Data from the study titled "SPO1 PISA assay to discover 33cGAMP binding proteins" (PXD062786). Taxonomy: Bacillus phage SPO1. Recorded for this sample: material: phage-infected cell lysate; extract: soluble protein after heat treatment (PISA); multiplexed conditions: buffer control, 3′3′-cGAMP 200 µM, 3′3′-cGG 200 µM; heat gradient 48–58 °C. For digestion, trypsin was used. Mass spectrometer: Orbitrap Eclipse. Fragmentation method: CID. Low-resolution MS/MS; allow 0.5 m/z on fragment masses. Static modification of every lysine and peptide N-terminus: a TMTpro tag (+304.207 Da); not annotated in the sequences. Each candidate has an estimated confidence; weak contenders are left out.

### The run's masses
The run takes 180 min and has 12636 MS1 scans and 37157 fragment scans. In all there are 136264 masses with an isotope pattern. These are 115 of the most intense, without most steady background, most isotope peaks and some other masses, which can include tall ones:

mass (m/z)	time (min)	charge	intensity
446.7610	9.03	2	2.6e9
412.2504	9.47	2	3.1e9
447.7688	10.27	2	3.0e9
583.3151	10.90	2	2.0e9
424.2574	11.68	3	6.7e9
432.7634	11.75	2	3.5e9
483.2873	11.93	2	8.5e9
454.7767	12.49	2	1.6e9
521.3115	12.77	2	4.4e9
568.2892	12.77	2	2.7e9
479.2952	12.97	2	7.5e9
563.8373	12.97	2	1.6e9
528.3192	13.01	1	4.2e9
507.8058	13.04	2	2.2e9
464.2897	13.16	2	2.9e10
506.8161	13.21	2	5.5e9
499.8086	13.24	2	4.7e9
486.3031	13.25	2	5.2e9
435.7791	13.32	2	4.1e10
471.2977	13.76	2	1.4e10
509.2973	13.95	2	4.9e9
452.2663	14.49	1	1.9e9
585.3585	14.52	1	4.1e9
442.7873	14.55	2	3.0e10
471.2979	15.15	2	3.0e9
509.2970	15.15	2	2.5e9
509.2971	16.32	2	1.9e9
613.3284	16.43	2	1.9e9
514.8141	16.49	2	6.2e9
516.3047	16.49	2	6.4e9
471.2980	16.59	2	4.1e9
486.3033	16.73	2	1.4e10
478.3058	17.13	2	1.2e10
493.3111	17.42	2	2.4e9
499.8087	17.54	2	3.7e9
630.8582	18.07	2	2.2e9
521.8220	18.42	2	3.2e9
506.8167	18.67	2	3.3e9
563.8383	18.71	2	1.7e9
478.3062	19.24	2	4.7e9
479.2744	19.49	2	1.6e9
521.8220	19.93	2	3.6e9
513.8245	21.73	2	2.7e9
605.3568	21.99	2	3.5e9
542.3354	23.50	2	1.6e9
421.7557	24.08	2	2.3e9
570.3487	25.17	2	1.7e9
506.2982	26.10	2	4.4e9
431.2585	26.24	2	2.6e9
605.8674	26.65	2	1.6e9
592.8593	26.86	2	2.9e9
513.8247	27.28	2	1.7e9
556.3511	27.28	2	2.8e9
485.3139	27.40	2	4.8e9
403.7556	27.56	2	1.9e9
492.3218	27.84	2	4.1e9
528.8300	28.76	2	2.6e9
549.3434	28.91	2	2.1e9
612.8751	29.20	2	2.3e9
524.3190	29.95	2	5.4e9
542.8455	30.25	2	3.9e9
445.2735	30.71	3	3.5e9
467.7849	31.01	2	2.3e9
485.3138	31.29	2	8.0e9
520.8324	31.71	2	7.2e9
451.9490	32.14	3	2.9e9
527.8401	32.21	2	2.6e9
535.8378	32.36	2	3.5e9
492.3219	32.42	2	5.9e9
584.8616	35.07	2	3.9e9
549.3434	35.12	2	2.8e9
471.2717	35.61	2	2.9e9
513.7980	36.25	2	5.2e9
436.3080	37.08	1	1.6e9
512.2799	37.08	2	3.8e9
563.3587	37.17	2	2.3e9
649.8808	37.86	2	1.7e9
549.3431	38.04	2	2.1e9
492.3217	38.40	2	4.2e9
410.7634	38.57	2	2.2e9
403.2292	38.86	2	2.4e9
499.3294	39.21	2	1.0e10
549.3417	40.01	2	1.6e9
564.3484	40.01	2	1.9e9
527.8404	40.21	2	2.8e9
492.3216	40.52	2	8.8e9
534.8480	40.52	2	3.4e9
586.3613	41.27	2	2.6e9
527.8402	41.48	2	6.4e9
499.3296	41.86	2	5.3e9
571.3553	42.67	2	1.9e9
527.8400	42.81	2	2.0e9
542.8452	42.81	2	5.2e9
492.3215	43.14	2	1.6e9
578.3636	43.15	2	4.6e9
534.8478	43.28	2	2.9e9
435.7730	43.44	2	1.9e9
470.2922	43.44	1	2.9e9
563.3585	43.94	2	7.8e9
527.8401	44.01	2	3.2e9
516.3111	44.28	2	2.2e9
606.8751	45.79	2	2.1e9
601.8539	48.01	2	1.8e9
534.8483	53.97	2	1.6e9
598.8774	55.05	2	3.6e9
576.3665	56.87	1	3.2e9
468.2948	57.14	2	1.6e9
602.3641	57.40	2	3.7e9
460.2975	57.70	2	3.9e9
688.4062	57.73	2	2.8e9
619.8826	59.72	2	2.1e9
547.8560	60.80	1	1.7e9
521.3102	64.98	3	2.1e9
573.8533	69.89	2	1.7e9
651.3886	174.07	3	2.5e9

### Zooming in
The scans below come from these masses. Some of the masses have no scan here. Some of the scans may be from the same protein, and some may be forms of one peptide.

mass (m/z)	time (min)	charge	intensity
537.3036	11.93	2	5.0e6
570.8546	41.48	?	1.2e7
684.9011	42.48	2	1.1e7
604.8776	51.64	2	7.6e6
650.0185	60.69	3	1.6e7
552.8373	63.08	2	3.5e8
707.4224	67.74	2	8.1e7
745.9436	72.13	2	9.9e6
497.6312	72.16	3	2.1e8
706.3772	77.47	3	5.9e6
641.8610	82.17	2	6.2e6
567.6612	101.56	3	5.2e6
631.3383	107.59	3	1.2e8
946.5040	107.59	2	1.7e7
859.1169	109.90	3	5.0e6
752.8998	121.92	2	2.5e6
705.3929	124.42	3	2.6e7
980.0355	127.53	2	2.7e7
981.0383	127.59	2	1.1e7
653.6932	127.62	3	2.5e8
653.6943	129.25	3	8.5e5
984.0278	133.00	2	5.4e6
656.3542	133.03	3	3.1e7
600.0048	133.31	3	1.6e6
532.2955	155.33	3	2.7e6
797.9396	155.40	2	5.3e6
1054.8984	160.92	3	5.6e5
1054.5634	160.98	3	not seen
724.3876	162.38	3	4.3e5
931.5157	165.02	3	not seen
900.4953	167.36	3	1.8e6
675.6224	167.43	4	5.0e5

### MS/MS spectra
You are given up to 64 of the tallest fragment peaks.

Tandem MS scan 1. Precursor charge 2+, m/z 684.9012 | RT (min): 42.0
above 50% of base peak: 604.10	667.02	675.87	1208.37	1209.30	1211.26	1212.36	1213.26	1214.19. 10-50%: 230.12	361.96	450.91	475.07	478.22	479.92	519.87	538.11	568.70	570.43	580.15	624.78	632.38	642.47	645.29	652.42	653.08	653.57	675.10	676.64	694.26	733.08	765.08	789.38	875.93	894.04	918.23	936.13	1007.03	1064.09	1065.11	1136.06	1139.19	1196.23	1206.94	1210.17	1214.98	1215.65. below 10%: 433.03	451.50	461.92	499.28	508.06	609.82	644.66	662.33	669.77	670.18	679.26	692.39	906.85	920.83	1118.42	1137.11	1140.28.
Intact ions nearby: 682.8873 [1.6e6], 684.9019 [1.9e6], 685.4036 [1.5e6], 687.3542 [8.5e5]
Top hit: GIEANEK
Match probability: 0.70
Runners-up: another sequence or form (confidence 0.30)
Ions assigned: 361.96 = b1 | 433.03 = y1-H2O | 450.91 = y1 | 475.07 = b2 | 580.15 = y2 | 604.10 = b3 | 675.10 = b4 | 675.87 = precursor-H2O++ | 694.26 = y3 | 765.08 = y4 | 789.38 = b5 | 918.23 = b6

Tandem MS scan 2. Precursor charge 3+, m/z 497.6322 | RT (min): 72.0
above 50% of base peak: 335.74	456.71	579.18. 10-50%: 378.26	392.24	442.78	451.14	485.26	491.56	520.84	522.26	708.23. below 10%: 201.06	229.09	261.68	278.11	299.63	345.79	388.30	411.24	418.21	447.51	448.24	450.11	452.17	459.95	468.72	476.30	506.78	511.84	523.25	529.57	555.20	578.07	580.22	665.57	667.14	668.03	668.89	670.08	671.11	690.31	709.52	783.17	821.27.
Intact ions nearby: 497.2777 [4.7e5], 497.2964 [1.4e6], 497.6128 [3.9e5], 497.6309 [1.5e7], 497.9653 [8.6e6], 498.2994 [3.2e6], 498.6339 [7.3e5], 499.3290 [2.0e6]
Top hit: LHDLEGAK
Match probability: 0.99
Ions assigned: 278.11 = b2++ | 335.74 = b3++ | 392.24 = b4++ | 411.24 = y5++ | 418.21 = b1 | 451.14 = y1 | 452.17 = y1 M+1 | 456.71 = b5++ | 476.30 = b6-H2O++ | 485.26 = b6++ | 491.56 = precursor-H2O+++ | 511.84 = b7-H2O++ | 520.84 = b7++ | 522.26 = y2 | 523.25 = y2 M+1 | 555.20 = b2 | 579.18 = y3 | 580.22 = y3 M+1 | 670.08 = b3 | 671.11 = b3 M+1 | 690.31 = y4-H2O | 708.23 = y4 | 783.17 = b4 | 821.27 = y5

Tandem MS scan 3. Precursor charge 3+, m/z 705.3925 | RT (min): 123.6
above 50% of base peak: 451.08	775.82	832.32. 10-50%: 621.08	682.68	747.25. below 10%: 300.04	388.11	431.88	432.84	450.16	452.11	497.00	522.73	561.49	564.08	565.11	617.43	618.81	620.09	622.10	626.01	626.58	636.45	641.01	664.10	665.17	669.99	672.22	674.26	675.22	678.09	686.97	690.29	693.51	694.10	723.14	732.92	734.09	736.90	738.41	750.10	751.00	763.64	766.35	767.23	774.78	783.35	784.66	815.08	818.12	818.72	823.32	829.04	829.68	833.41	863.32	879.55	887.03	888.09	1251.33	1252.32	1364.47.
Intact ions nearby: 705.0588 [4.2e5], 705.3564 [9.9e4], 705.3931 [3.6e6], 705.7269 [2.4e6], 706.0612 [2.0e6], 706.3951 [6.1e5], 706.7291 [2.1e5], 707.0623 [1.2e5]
Top hit: M(+15.99)IVTNDQELEGLK
Match probability: 0.99
Ions assigned: 451.08 = y1 | 564.08 = y2 | 621.08 = y3 | 622.10 = y3 M+1 | 626.01 = b8++ | 664.10 = b3 | 665.17 = b3 M+1 | 682.68 = b9++ | 747.25 = b10++ | 750.10 = y4 | 751.00 = y4 M+1 | 775.82 = b11++ | 832.32 = b12++ | 1251.33 = b8 | 1252.32 = b8 M+1

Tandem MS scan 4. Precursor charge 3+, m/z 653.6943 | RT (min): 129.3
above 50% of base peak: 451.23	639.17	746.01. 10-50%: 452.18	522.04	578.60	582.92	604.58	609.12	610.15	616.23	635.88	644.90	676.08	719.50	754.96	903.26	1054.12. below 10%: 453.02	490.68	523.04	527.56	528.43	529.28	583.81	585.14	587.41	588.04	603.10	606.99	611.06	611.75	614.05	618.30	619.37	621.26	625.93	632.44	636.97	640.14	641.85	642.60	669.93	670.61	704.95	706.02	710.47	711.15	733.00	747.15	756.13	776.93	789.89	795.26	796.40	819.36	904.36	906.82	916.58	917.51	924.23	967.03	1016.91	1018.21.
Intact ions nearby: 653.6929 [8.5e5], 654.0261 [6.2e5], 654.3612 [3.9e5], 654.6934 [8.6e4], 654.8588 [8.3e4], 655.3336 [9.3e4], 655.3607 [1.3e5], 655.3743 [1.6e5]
Top hit: GELEGINFGESAK
Match probability: 0.99
Ions assigned: 451.23 = y1 | 522.04 = y2 | 523.04 = y2 M+1 | 582.92 = b8++ | 585.14 = y8++ | 609.12 = y3 | 611.75 = b9++ | 676.08 = b10++ | 719.50 = b11++ | 733.00 = b4 | 746.01 = b12-H2O++ | 754.96 = b12++ | 795.26 = y5 | 903.26 = b6 | 904.36 = b6 M+1

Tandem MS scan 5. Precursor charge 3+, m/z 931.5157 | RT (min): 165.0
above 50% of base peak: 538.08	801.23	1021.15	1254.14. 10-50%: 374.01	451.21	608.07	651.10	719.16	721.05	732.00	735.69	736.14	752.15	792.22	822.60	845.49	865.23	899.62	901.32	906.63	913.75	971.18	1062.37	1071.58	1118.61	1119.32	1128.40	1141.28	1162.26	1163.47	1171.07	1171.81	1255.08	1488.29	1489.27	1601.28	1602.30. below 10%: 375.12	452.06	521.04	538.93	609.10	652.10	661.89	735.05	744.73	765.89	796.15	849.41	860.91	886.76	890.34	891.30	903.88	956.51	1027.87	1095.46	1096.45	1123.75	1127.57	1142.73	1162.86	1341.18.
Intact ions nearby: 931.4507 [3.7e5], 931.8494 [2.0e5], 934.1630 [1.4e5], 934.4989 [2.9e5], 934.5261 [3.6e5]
Top hit: IAHGLPVGGDLEYADEVTLSK
Match probability: 0.99
Ions assigned: 451.21 = y1 | 452.06 = y1 M+1 | 521.04 = y2-NH3 | 538.08 = y2 | 538.93 = y2 M+1 | 651.10 = y3 | 752.15 = y4 | 792.22 = y20+++ | 796.15 = b5 | 849.41 = b14++ | 901.32 = y14++ | 906.63 = b15++ | 971.18 = b16++ | 1021.15 = b17++ | 1062.37 = b18-H2O++ | 1071.58 = b18++ | 1095.46 = y7 | 1128.40 = b19++ | 1171.81 = b20++

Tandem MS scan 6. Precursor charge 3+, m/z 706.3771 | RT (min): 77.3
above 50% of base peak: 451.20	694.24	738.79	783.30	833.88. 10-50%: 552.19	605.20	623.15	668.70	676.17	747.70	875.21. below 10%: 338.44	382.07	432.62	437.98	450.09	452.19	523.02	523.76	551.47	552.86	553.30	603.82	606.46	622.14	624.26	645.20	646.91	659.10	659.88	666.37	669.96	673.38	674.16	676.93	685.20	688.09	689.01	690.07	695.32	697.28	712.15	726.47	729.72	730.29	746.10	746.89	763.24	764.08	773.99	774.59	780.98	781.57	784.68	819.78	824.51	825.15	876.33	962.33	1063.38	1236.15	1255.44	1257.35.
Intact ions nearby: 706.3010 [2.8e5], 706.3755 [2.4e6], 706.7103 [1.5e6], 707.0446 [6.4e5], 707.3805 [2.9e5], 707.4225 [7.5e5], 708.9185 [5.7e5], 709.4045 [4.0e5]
Top hit: DLNVESTGDTSAATK
Match probability: 0.99
Ions assigned: 451.20 = y1 | 452.19 = y1 M+1 | 523.02 = b7-H2O++ | 552.19 = y2 | 605.20 = y3-H2O | 623.15 = y3 | 624.26 = y3 M+1 | 668.70 = b10++ | 676.17 = y4-H2O | 694.24 = y4 | 695.32 = y4 M+1 | 712.15 = b11++ | 738.79 = b12-H2O++ | 747.70 = b12++ | 763.24 = y5-H2O | 764.08 = y5-H2O M+1 | 783.30 = b13++ | 833.88 = b14++ | 875.21 = b5 | 876.33 = b5 M+1 | 962.33 = b6 | 1063.38 = b7

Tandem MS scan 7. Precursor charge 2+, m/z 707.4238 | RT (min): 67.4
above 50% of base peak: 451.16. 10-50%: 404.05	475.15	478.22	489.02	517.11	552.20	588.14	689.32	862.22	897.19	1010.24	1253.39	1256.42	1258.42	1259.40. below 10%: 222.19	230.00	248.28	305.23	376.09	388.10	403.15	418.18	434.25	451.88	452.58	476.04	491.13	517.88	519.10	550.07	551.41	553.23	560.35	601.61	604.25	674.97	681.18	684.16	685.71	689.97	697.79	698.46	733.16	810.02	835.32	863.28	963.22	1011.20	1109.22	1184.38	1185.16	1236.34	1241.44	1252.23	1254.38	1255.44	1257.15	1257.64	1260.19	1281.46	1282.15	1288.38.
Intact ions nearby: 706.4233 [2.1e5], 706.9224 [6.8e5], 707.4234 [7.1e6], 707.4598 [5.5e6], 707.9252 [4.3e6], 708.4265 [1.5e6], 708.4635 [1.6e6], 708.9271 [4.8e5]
Top hit: VISEETK
Match probability: 0.99
Ions assigned: 376.09 = a1 | 404.05 = b1 | 451.16 = y1 | 489.02 = a2 | 517.11 = b2 | 552.20 = y2 | 553.23 = y2 M+1 | 604.25 = b3 | 681.18 = y3 | 698.46 = precursor-H2O++ | 733.16 = b4 | 862.22 = b5 | 863.28 = b5 M+1 | 897.19 = y5 | 963.22 = b6 | 1010.24 = y6 | 1011.20 = y6 M+1

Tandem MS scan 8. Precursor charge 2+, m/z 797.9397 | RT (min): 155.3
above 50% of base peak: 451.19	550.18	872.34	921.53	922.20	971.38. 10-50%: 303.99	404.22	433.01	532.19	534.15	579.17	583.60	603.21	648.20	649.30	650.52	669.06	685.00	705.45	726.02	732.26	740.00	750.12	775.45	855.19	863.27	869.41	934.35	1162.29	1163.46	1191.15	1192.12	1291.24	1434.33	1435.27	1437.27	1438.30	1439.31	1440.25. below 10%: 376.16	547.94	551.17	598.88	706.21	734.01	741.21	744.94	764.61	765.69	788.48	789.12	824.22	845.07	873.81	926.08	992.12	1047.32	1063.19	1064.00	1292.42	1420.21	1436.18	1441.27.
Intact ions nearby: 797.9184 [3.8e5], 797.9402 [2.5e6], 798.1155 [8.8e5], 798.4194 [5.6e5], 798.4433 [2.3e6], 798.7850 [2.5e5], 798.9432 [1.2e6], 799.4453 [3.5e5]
Top hit: VQAFLALDEER
Match probability: 0.99
Ions assigned: 303.99 = y2 | 376.16 = a1 | 404.22 = b1 | 433.01 = y3 | 532.19 = b2 | 547.94 = y4 | 603.21 = b3 | 732.26 = b4-H2O or y6 | 750.12 = b4 | 845.07 = y7 | 863.27 = b5 | 934.35 = b6 | 992.12 = y8 | 1047.32 = b7 | 1063.19 = y9 | 1162.29 = b8 | 1163.46 = b8 M+1 | 1191.15 = y10 | 1192.12 = y10 M+1

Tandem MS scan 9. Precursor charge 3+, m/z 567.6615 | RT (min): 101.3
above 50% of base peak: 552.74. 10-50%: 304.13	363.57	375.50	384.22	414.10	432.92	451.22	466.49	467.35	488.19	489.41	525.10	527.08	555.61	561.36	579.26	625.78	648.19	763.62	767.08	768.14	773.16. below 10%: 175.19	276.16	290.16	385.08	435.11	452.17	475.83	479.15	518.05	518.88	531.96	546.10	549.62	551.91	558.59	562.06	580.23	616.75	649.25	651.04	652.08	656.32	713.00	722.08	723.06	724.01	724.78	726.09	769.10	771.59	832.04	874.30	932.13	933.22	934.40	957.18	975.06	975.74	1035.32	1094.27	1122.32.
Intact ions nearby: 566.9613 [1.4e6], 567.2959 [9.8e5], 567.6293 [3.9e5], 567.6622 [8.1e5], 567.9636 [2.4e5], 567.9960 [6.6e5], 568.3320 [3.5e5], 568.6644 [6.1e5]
Top hit: TIEPETFQK
Match probability: 0.99
Ions assigned: 290.16 = y2++ | 363.57 = y3++ | 414.10 = y4++ | 451.22 = y1 | 452.17 = y1 M+1 | 479.15 = y5++ or b6-H2O++ | 488.19 = b6++ | 527.08 = y6++ | 552.74 = b7-H2O++ | 561.36 = y2-H2O | 579.26 = y2 | 580.23 = y2 M+1 | 616.75 = b8-H2O++ | 625.78 = b8++ | 648.19 = b3 or y8++ | 874.30 = b5 | 1122.32 = b7

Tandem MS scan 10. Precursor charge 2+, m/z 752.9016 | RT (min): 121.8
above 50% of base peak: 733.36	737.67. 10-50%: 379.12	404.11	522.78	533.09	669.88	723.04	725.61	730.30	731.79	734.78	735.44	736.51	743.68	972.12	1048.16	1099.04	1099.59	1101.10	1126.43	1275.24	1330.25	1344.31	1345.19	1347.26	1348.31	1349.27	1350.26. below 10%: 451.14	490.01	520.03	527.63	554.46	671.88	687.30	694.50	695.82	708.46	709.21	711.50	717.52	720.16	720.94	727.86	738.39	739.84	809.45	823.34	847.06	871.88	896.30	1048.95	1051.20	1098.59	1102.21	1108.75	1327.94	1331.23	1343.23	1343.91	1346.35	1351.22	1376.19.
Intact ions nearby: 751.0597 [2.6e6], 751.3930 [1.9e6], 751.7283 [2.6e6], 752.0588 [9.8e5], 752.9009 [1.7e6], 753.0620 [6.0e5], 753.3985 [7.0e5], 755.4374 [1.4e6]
Top hit: VEYSLTEFGR
Match probability: 0.65
Runners-up: another sequence or form (confidence 0.35)
Ions assigned: 379.12 = y3 | 404.11 = b1 | 490.01 = y4-H2O | 533.09 = b2 | 743.68 = precursor-H2O++ | 896.30 = b5 | 972.12 = y8 | 1101.10 = y9 | 1102.21 = y9 M+1 | 1126.43 = b7

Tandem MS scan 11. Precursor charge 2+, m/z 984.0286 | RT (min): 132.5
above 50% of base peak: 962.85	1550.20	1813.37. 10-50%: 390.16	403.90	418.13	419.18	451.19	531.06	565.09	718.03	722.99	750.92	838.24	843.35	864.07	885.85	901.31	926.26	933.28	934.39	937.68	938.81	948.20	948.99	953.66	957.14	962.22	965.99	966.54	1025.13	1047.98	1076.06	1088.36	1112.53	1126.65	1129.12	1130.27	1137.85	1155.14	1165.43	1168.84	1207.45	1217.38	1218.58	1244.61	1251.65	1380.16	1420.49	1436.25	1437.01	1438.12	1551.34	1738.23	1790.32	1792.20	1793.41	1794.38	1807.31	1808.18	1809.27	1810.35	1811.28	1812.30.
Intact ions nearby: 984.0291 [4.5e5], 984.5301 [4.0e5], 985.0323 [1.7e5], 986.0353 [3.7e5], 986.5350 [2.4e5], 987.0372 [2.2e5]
Top hit: LLGYSINQQIENDR
Match probability: 0.85
Runners-up: another sequence or form (confidence 0.15)
Ions assigned: 418.13 = b1 | 1112.53 = y9-NH3 | 1437.01 = y12 | 1438.12 = y12 M+1

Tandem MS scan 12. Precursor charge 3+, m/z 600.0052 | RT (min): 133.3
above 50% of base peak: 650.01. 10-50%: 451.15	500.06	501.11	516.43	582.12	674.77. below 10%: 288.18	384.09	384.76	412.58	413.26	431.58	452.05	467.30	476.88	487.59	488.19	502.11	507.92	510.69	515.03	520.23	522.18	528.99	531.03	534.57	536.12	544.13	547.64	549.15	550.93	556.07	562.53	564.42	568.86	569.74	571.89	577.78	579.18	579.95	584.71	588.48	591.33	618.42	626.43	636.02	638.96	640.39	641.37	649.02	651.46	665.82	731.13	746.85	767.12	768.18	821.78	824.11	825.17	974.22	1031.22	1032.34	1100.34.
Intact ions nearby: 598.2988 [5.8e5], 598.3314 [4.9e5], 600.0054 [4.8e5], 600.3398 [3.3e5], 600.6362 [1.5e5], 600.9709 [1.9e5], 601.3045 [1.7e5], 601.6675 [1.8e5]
Top hit: IIAEDQGPGIPDIR
Match probability: 0.99
Ions assigned: 288.18 = y2 | 384.09 = y7++ | 412.58 = y8++ | 500.06 = y4 | 501.11 = y4 M+1 | 516.43 = b7++ | 564.42 = b8++ | 650.01 = b10++

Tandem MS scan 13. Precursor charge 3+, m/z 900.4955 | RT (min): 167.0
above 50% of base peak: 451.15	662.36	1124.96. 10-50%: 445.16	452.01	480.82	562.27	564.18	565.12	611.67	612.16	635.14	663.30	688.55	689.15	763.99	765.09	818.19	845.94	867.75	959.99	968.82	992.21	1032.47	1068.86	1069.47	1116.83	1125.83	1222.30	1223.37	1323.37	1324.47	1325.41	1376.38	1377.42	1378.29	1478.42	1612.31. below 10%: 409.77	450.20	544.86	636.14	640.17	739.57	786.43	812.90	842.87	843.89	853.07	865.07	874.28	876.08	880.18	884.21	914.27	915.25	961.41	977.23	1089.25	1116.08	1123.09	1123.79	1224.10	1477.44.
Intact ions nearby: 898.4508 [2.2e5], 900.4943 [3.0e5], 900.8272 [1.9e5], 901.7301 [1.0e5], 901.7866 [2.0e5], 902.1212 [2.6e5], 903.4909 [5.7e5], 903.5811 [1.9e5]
Top hit: GGNTAIAAYVTPESADIEALK
Match probability: 0.99
Ions assigned: 445.16 = b7++ | 451.15 = y1 | 452.01 = y1 M+1 | 562.27 = b9++ | 564.18 = y2 | 565.12 = y2 M+1 | 611.67 = b10++ | 635.14 = y3 | 640.17 = y9++ | 662.36 = b11++ | 689.15 = y10++ | 739.57 = y11++ | 763.99 = y4 | 765.09 = y4 M+1 | 818.19 = b6 | 968.82 = b17++ | 992.21 = y6 | 1068.86 = b19++ | 1124.96 = b20++ | 1222.30 = b10 | 1223.37 = b10 M+1 | 1323.37 = b11 | 1376.38 = y10 | 1477.44 = y11

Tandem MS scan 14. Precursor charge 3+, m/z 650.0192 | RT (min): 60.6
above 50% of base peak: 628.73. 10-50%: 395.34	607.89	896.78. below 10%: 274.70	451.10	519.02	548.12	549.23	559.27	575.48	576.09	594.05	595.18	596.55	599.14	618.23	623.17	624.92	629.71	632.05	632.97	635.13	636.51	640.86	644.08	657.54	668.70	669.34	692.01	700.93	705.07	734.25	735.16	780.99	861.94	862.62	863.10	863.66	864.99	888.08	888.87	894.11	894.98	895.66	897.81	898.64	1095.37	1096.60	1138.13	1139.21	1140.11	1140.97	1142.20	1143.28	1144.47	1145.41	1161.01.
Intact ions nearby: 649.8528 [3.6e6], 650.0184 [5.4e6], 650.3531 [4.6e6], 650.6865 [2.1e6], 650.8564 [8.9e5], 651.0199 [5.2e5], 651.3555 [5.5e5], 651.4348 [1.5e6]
Top hit: NRVDYM(+15.99)DVSPK
Match probability: 0.95
Ions assigned: 395.34 = b4++ | 451.10 = y1 | 548.12 = y2 | 549.23 = y2 M+1 | 607.89 = b7++ | 628.73 = y8-H2O++ | 635.13 = y3 | 644.08 = precursor-H2O+++ | 700.93 = b9++ | 734.25 = y4 | 735.16 = y4 M+1

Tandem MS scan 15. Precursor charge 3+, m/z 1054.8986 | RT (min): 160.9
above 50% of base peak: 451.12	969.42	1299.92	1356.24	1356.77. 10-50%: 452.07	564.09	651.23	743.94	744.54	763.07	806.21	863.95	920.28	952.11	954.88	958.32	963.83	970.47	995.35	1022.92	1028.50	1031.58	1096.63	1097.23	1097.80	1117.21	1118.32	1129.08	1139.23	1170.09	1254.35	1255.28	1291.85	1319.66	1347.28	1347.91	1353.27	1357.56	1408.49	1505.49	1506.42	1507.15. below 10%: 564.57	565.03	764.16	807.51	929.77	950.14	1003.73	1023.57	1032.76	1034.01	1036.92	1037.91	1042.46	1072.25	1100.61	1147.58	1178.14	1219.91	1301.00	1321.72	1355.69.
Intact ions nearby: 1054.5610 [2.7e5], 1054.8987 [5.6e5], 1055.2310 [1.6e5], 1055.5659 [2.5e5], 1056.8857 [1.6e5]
Top hit: NTTAATGPVTTSVSTDVDGIYNQIK at M+1
Match probability: 0.98
Ions assigned: 451.12 = y1 | 452.07 = y1 M+1 | 564.09 = y2 | 763.07 = b5 | 764.16 = b5 M+1 | 806.21 = y4 | 969.42 = y5 | 970.47 = y5 M+1 | 1022.92 = y16++ | 1031.58 = b19-H2O++ | 1072.25 = y17++ | 1097.23 = b20++ | 1117.21 = b9 | 1139.23 = y7 | 1254.35 = y8 | 1255.28 = y8 M+1 | 1299.92 = b23++ | 1321.72 = y23++ | 1356.24 = b24++ | 1505.49 = b13

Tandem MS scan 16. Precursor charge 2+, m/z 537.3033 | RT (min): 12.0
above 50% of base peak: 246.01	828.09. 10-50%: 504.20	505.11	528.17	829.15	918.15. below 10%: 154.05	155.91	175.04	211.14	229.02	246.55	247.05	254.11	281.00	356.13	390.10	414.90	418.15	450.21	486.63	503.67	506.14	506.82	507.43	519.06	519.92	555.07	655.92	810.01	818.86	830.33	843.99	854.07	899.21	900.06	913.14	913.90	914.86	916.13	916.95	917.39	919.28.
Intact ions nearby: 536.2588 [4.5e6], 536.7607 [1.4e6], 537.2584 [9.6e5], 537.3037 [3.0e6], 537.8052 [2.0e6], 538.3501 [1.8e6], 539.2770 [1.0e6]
Top hit: LHTGDAR
Match probability: 0.90
Ions assigned: 175.04 = y1 | 229.02 = y2-NH3 | 246.01 = y2 | 418.15 = b1 | 450.21 = b6++ | 519.06 = y5 | 528.17 = precursor-H2O++ | 555.07 = b2 | 828.09 = b5 | 829.15 = b5 M+1 | 899.21 = b6 | 900.06 = b6 M+1

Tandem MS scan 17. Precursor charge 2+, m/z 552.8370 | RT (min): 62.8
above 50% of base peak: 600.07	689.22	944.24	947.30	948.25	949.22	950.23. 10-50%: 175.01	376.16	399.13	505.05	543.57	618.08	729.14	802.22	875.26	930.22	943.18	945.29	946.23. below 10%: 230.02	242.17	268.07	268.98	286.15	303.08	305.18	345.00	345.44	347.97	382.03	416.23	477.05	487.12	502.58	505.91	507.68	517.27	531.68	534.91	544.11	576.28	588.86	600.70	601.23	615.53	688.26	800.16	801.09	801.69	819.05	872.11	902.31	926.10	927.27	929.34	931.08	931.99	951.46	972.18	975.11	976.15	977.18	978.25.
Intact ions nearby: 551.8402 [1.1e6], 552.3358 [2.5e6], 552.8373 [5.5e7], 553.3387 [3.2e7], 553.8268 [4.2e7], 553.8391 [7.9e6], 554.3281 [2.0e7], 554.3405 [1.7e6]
Top hit: AELALQR
Match probability: 0.99
Ions assigned: 175.01 = y1 | 303.08 = y2 | 347.97 = a1 | 376.16 = b1 | 399.13 = y3-NH3 | 477.05 = a2 | 505.05 = b2 | 505.91 = b2 M+1 | 543.57 = precursor-H2O++ | 600.07 = y5 | 618.08 = b3 | 689.22 = b4 | 729.14 = y6 | 802.22 = b5 | 902.31 = a6 | 930.22 = b6 | 931.08 = b6 M+1

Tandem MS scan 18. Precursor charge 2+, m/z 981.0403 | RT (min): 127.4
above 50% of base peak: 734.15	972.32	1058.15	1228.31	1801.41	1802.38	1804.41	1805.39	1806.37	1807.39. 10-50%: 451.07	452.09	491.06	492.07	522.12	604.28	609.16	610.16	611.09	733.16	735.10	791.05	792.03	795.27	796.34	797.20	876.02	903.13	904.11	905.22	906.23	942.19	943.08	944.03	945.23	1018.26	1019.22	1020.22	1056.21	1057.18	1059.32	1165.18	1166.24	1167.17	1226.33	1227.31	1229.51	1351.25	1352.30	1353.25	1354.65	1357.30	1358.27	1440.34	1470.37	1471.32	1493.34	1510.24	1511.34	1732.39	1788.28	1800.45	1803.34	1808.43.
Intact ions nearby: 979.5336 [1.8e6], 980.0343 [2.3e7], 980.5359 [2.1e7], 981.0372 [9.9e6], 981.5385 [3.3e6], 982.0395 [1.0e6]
Top hit: GELEGINFGESAK at M+2
Match probability: 0.55
Runners-up: GELEGIN(+0.98)FGESAK at M+1 (confidence 0.25); another sequence or form (confidence 0.20)
Deamidation and a 13C precursor both add about 1 Da.
Ions assigned (best match): 451.07 = y1 | 491.06 = b2 | 522.12 = y2 | 604.28 = b3 | 609.16 = y3 | 733.16 = b4 | 795.27 = y5 | 903.13 = b6 | 942.19 = y6 | 1056.21 = y7 | 1226.33 = y9

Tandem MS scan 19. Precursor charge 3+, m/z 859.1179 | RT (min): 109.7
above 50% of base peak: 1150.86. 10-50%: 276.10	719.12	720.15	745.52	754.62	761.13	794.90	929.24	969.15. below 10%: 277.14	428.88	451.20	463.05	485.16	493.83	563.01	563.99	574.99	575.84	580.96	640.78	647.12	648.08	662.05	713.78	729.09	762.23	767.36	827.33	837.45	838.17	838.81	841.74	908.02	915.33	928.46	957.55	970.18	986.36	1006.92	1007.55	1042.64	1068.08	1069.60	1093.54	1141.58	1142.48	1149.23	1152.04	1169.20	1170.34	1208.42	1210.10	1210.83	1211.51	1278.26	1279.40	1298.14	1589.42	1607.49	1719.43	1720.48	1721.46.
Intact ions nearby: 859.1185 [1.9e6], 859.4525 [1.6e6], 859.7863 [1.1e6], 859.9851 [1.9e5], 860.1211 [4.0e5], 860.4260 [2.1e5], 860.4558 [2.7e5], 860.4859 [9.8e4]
Top hit: GTLANPQYEQTVIHGVATDTR
Match probability: 0.99
Ions assigned: 276.10 = y2 | 463.05 = b2 | 485.16 = y9++ | 563.01 = y5 | 563.99 = y5 M+1 | 647.12 = b4 | 648.08 = b4 M+1 | 662.05 = y6 | 713.78 = y13++ | 719.12 = y7 | 720.15 = y7 M+1 | 754.62 = b11++ | 761.13 = b5 | 762.23 = b5 M+1 | 794.90 = b12-H2O++ or y14++ | 838.17 = y8-H2O | 908.02 = y16++ | 929.24 = b14++ | 957.55 = b15++ | 969.15 = y9 | 986.36 = b7 | 1006.92 = b16++ | 1149.23 = b8 | 1150.86 = b19++ | 1169.20 = y11 | 1170.34 = y11 M+1 | 1278.26 = b9 | 1589.42 = y14

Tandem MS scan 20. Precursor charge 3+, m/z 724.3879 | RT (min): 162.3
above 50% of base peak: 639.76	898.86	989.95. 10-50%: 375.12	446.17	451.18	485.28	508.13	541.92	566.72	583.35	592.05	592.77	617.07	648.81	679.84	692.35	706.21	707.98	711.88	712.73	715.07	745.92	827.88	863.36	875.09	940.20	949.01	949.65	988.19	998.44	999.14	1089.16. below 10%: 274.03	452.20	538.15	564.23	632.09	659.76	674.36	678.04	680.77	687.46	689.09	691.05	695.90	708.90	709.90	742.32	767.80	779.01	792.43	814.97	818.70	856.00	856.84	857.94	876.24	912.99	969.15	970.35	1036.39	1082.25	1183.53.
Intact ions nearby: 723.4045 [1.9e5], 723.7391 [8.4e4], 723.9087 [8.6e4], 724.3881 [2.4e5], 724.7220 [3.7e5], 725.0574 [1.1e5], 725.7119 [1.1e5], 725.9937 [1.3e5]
Top hit: TESYAILTLENDAATVR
Match probability: 0.99
Ions assigned: 274.03 = y2 | 375.12 = y3 | 446.17 = y4 | 583.35 = b8-H2O++ | 592.05 = b8++ | 632.09 = y6 | 639.76 = b9-H2O++ | 648.81 = b9++ | 827.88 = b12++ | 863.36 = b13++ | 875.09 = y8 | 876.24 = y8 M+1 | 898.86 = b14++ | 949.65 = b15++ | 969.15 = b6 | 988.19 = y9 | 989.95 = b16-H2O++ | 999.14 = b16++ | 1082.25 = b7 | 1183.53 = b8

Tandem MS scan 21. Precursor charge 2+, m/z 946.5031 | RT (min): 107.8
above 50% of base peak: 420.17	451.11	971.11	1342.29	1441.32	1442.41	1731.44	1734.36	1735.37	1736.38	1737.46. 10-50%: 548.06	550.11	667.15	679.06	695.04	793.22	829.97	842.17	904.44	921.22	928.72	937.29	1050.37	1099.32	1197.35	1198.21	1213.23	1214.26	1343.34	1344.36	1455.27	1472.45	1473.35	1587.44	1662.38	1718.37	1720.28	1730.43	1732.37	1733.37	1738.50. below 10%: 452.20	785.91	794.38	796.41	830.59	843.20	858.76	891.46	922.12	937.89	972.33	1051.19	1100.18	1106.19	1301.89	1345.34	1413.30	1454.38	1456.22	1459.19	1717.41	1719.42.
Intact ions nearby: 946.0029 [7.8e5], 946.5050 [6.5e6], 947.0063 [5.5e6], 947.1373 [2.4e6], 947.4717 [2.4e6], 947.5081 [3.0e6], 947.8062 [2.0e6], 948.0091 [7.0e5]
Top hit: DQFFEQNEVK
Match probability: 0.99
Ions assigned: 420.17 = b1 | 451.11 = y1 | 452.20 = y1 M+1 | 548.06 = b2 | 550.11 = y2 | 667.15 = a3 | 679.06 = y3 | 695.04 = b3 | 793.22 = y4 | 794.38 = y4 M+1 | 842.17 = b4 | 843.20 = b4 M+1 | 921.22 = y5 | 922.12 = y5 M+1 | 937.29 = precursor-H2O++ | 971.11 = b5 | 1050.37 = y6 | 1051.19 = y6 M+1 | 1099.32 = b6 | 1100.18 = b6 M+1 | 1197.35 = y7 | 1198.21 = y7 M+1 | 1213.23 = b7 | 1214.26 = b7 M+1 | 1342.29 = b8 | 1343.34 = b8 M+1 | 1344.36 = y8 | 1345.34 = y8 M+1 | 1413.30 = a9 | 1441.32 = b9 | 1442.41 = b9 M+1 | 1454.38 = y9-H2O | 1472.45 = y9 | 1473.35 = y9 M+1

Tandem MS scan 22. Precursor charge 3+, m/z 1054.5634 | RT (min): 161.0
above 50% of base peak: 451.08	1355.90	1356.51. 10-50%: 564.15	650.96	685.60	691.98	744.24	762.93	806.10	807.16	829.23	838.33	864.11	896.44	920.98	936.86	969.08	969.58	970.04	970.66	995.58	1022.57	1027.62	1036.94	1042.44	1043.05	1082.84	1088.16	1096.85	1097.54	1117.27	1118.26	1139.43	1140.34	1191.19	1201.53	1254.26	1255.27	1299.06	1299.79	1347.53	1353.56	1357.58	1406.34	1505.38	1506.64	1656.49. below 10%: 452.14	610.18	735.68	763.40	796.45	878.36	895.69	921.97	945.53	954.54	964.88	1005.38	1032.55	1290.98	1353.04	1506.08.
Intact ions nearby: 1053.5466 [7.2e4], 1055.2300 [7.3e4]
Top hit: NTTAATGPVTTSVSTDVDGIYNQIK
Match probability: 0.99
Ions assigned: 451.08 = y1 | 452.14 = y1 M+1 | 564.15 = y2 | 691.98 = b4 or y3 | 744.24 = b13-H2O++ | 762.93 = b5 | 796.45 = b14++ | 806.10 = y4 | 807.16 = y4 M+1 | 864.11 = b6 | 878.36 = y13++ | 895.69 = b16-H2O++ | 954.54 = b17++ | 969.08 = y5 | 1022.57 = y16++ | 1096.85 = b20++ | 1117.27 = b9 | 1139.43 = y7 | 1140.34 = y7 M+1 | 1254.26 = y8 | 1299.79 = b23++ | 1353.56 = y9 | 1356.51 = b24++ | 1406.34 = b12 | 1505.38 = b13 | 1656.49 = y12

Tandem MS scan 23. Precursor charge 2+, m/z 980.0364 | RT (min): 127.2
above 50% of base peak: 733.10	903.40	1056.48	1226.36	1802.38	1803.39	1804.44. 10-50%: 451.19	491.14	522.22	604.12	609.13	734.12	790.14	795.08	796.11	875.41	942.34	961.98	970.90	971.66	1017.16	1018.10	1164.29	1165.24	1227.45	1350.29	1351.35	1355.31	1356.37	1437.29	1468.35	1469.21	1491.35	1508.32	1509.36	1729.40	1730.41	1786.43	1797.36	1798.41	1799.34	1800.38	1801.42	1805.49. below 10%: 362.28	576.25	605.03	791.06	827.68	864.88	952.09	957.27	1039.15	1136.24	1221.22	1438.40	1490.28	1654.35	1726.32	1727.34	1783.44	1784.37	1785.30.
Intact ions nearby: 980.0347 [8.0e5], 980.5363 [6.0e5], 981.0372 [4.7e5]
Same neutral mass as scan 4, at another charge, but 2 min earlier. Shared peaks include that scan's b4, b6, y1, y2, y3 and y5.
Top hit: GELEGINFGESAK
Match probability: 0.99
Ions assigned: 451.19 = y1 | 491.14 = b2 | 522.22 = y2 | 604.12 = b3 | 605.03 = b3 M+1 | 609.13 = y3 | 733.10 = b4 | 734.12 = b4 M+1 | 790.14 = b5 | 791.06 = b5 M+1 | 795.08 = y5 | 796.11 = y5 M+1 | 903.40 = b6 | 942.34 = y6 | 970.90 = precursor-H2O++ | 1017.16 = b7 | 1018.10 = b7 M+1 | 1039.15 = y7-NH3 | 1056.48 = y7 | 1136.24 = a8 | 1164.29 = b8 | 1165.24 = b8 M+1 | 1221.22 = b9 | 1226.36 = y9 | 1227.45 = y9 M+1 | 1350.29 = b10 | 1351.35 = b10 M+1 | 1355.31 = y10 | 1356.37 = y10 M+1 | 1437.29 = b11 | 1438.40 = b11 M+1 | 1468.35 = y11 | 1469.21 = y11 M+1 | 1490.28 = b12-H2O | 1491.35 = b12-NH3 | 1508.32 = b12 | 1509.36 = b12 M+1

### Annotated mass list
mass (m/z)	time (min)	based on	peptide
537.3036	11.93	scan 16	LHTGDAR
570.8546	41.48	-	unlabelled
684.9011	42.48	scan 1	GIEANEK (uncertain)
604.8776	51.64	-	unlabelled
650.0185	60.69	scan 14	NRVDYM(+15.99)DVSPK
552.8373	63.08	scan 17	AELALQR
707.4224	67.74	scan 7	VISEETK
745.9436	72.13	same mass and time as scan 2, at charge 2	LHDLEGAK
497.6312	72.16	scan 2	LHDLEGAK
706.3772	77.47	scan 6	DLNVESTGDTSAATK
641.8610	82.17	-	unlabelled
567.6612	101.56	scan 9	TIEPETFQK
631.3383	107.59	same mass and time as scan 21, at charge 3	DQFFEQNEVK
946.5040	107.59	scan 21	DQFFEQNEVK
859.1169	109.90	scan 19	GTLANPQYEQTVIHGVATDTR
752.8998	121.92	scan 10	VEYSLTEFGR (uncertain)
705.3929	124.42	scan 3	M(+15.99)IVTNDQELEGLK
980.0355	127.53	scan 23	GELEGINFGESAK
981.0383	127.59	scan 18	GELEGINFGESAK at M+2 (uncertain)
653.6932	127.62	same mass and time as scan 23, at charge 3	GELEGINFGESAK
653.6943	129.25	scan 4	GELEGINFGESAK
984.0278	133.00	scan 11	LLGYSINQQIENDR
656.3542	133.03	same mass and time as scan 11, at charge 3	LLGYSINQQIENDR
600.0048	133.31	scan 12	IIAEDQGPGIPDIR
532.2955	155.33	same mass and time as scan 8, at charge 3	VQAFLALDEER
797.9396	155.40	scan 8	VQAFLALDEER
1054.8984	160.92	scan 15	NTTAATGPVTTSVSTDVDGIYNQIK at M+1
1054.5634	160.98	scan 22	NTTAATGPVTTSVSTDVDGIYNQIK
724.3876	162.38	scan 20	TESYAILTLENDAATVR
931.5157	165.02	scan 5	IAHGLPVGGDLEYADEVTLSK
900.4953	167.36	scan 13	GGNTAIAAYVTPESADIEALK
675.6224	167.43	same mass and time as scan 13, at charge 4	GGNTAIAAYVTPESADIEALK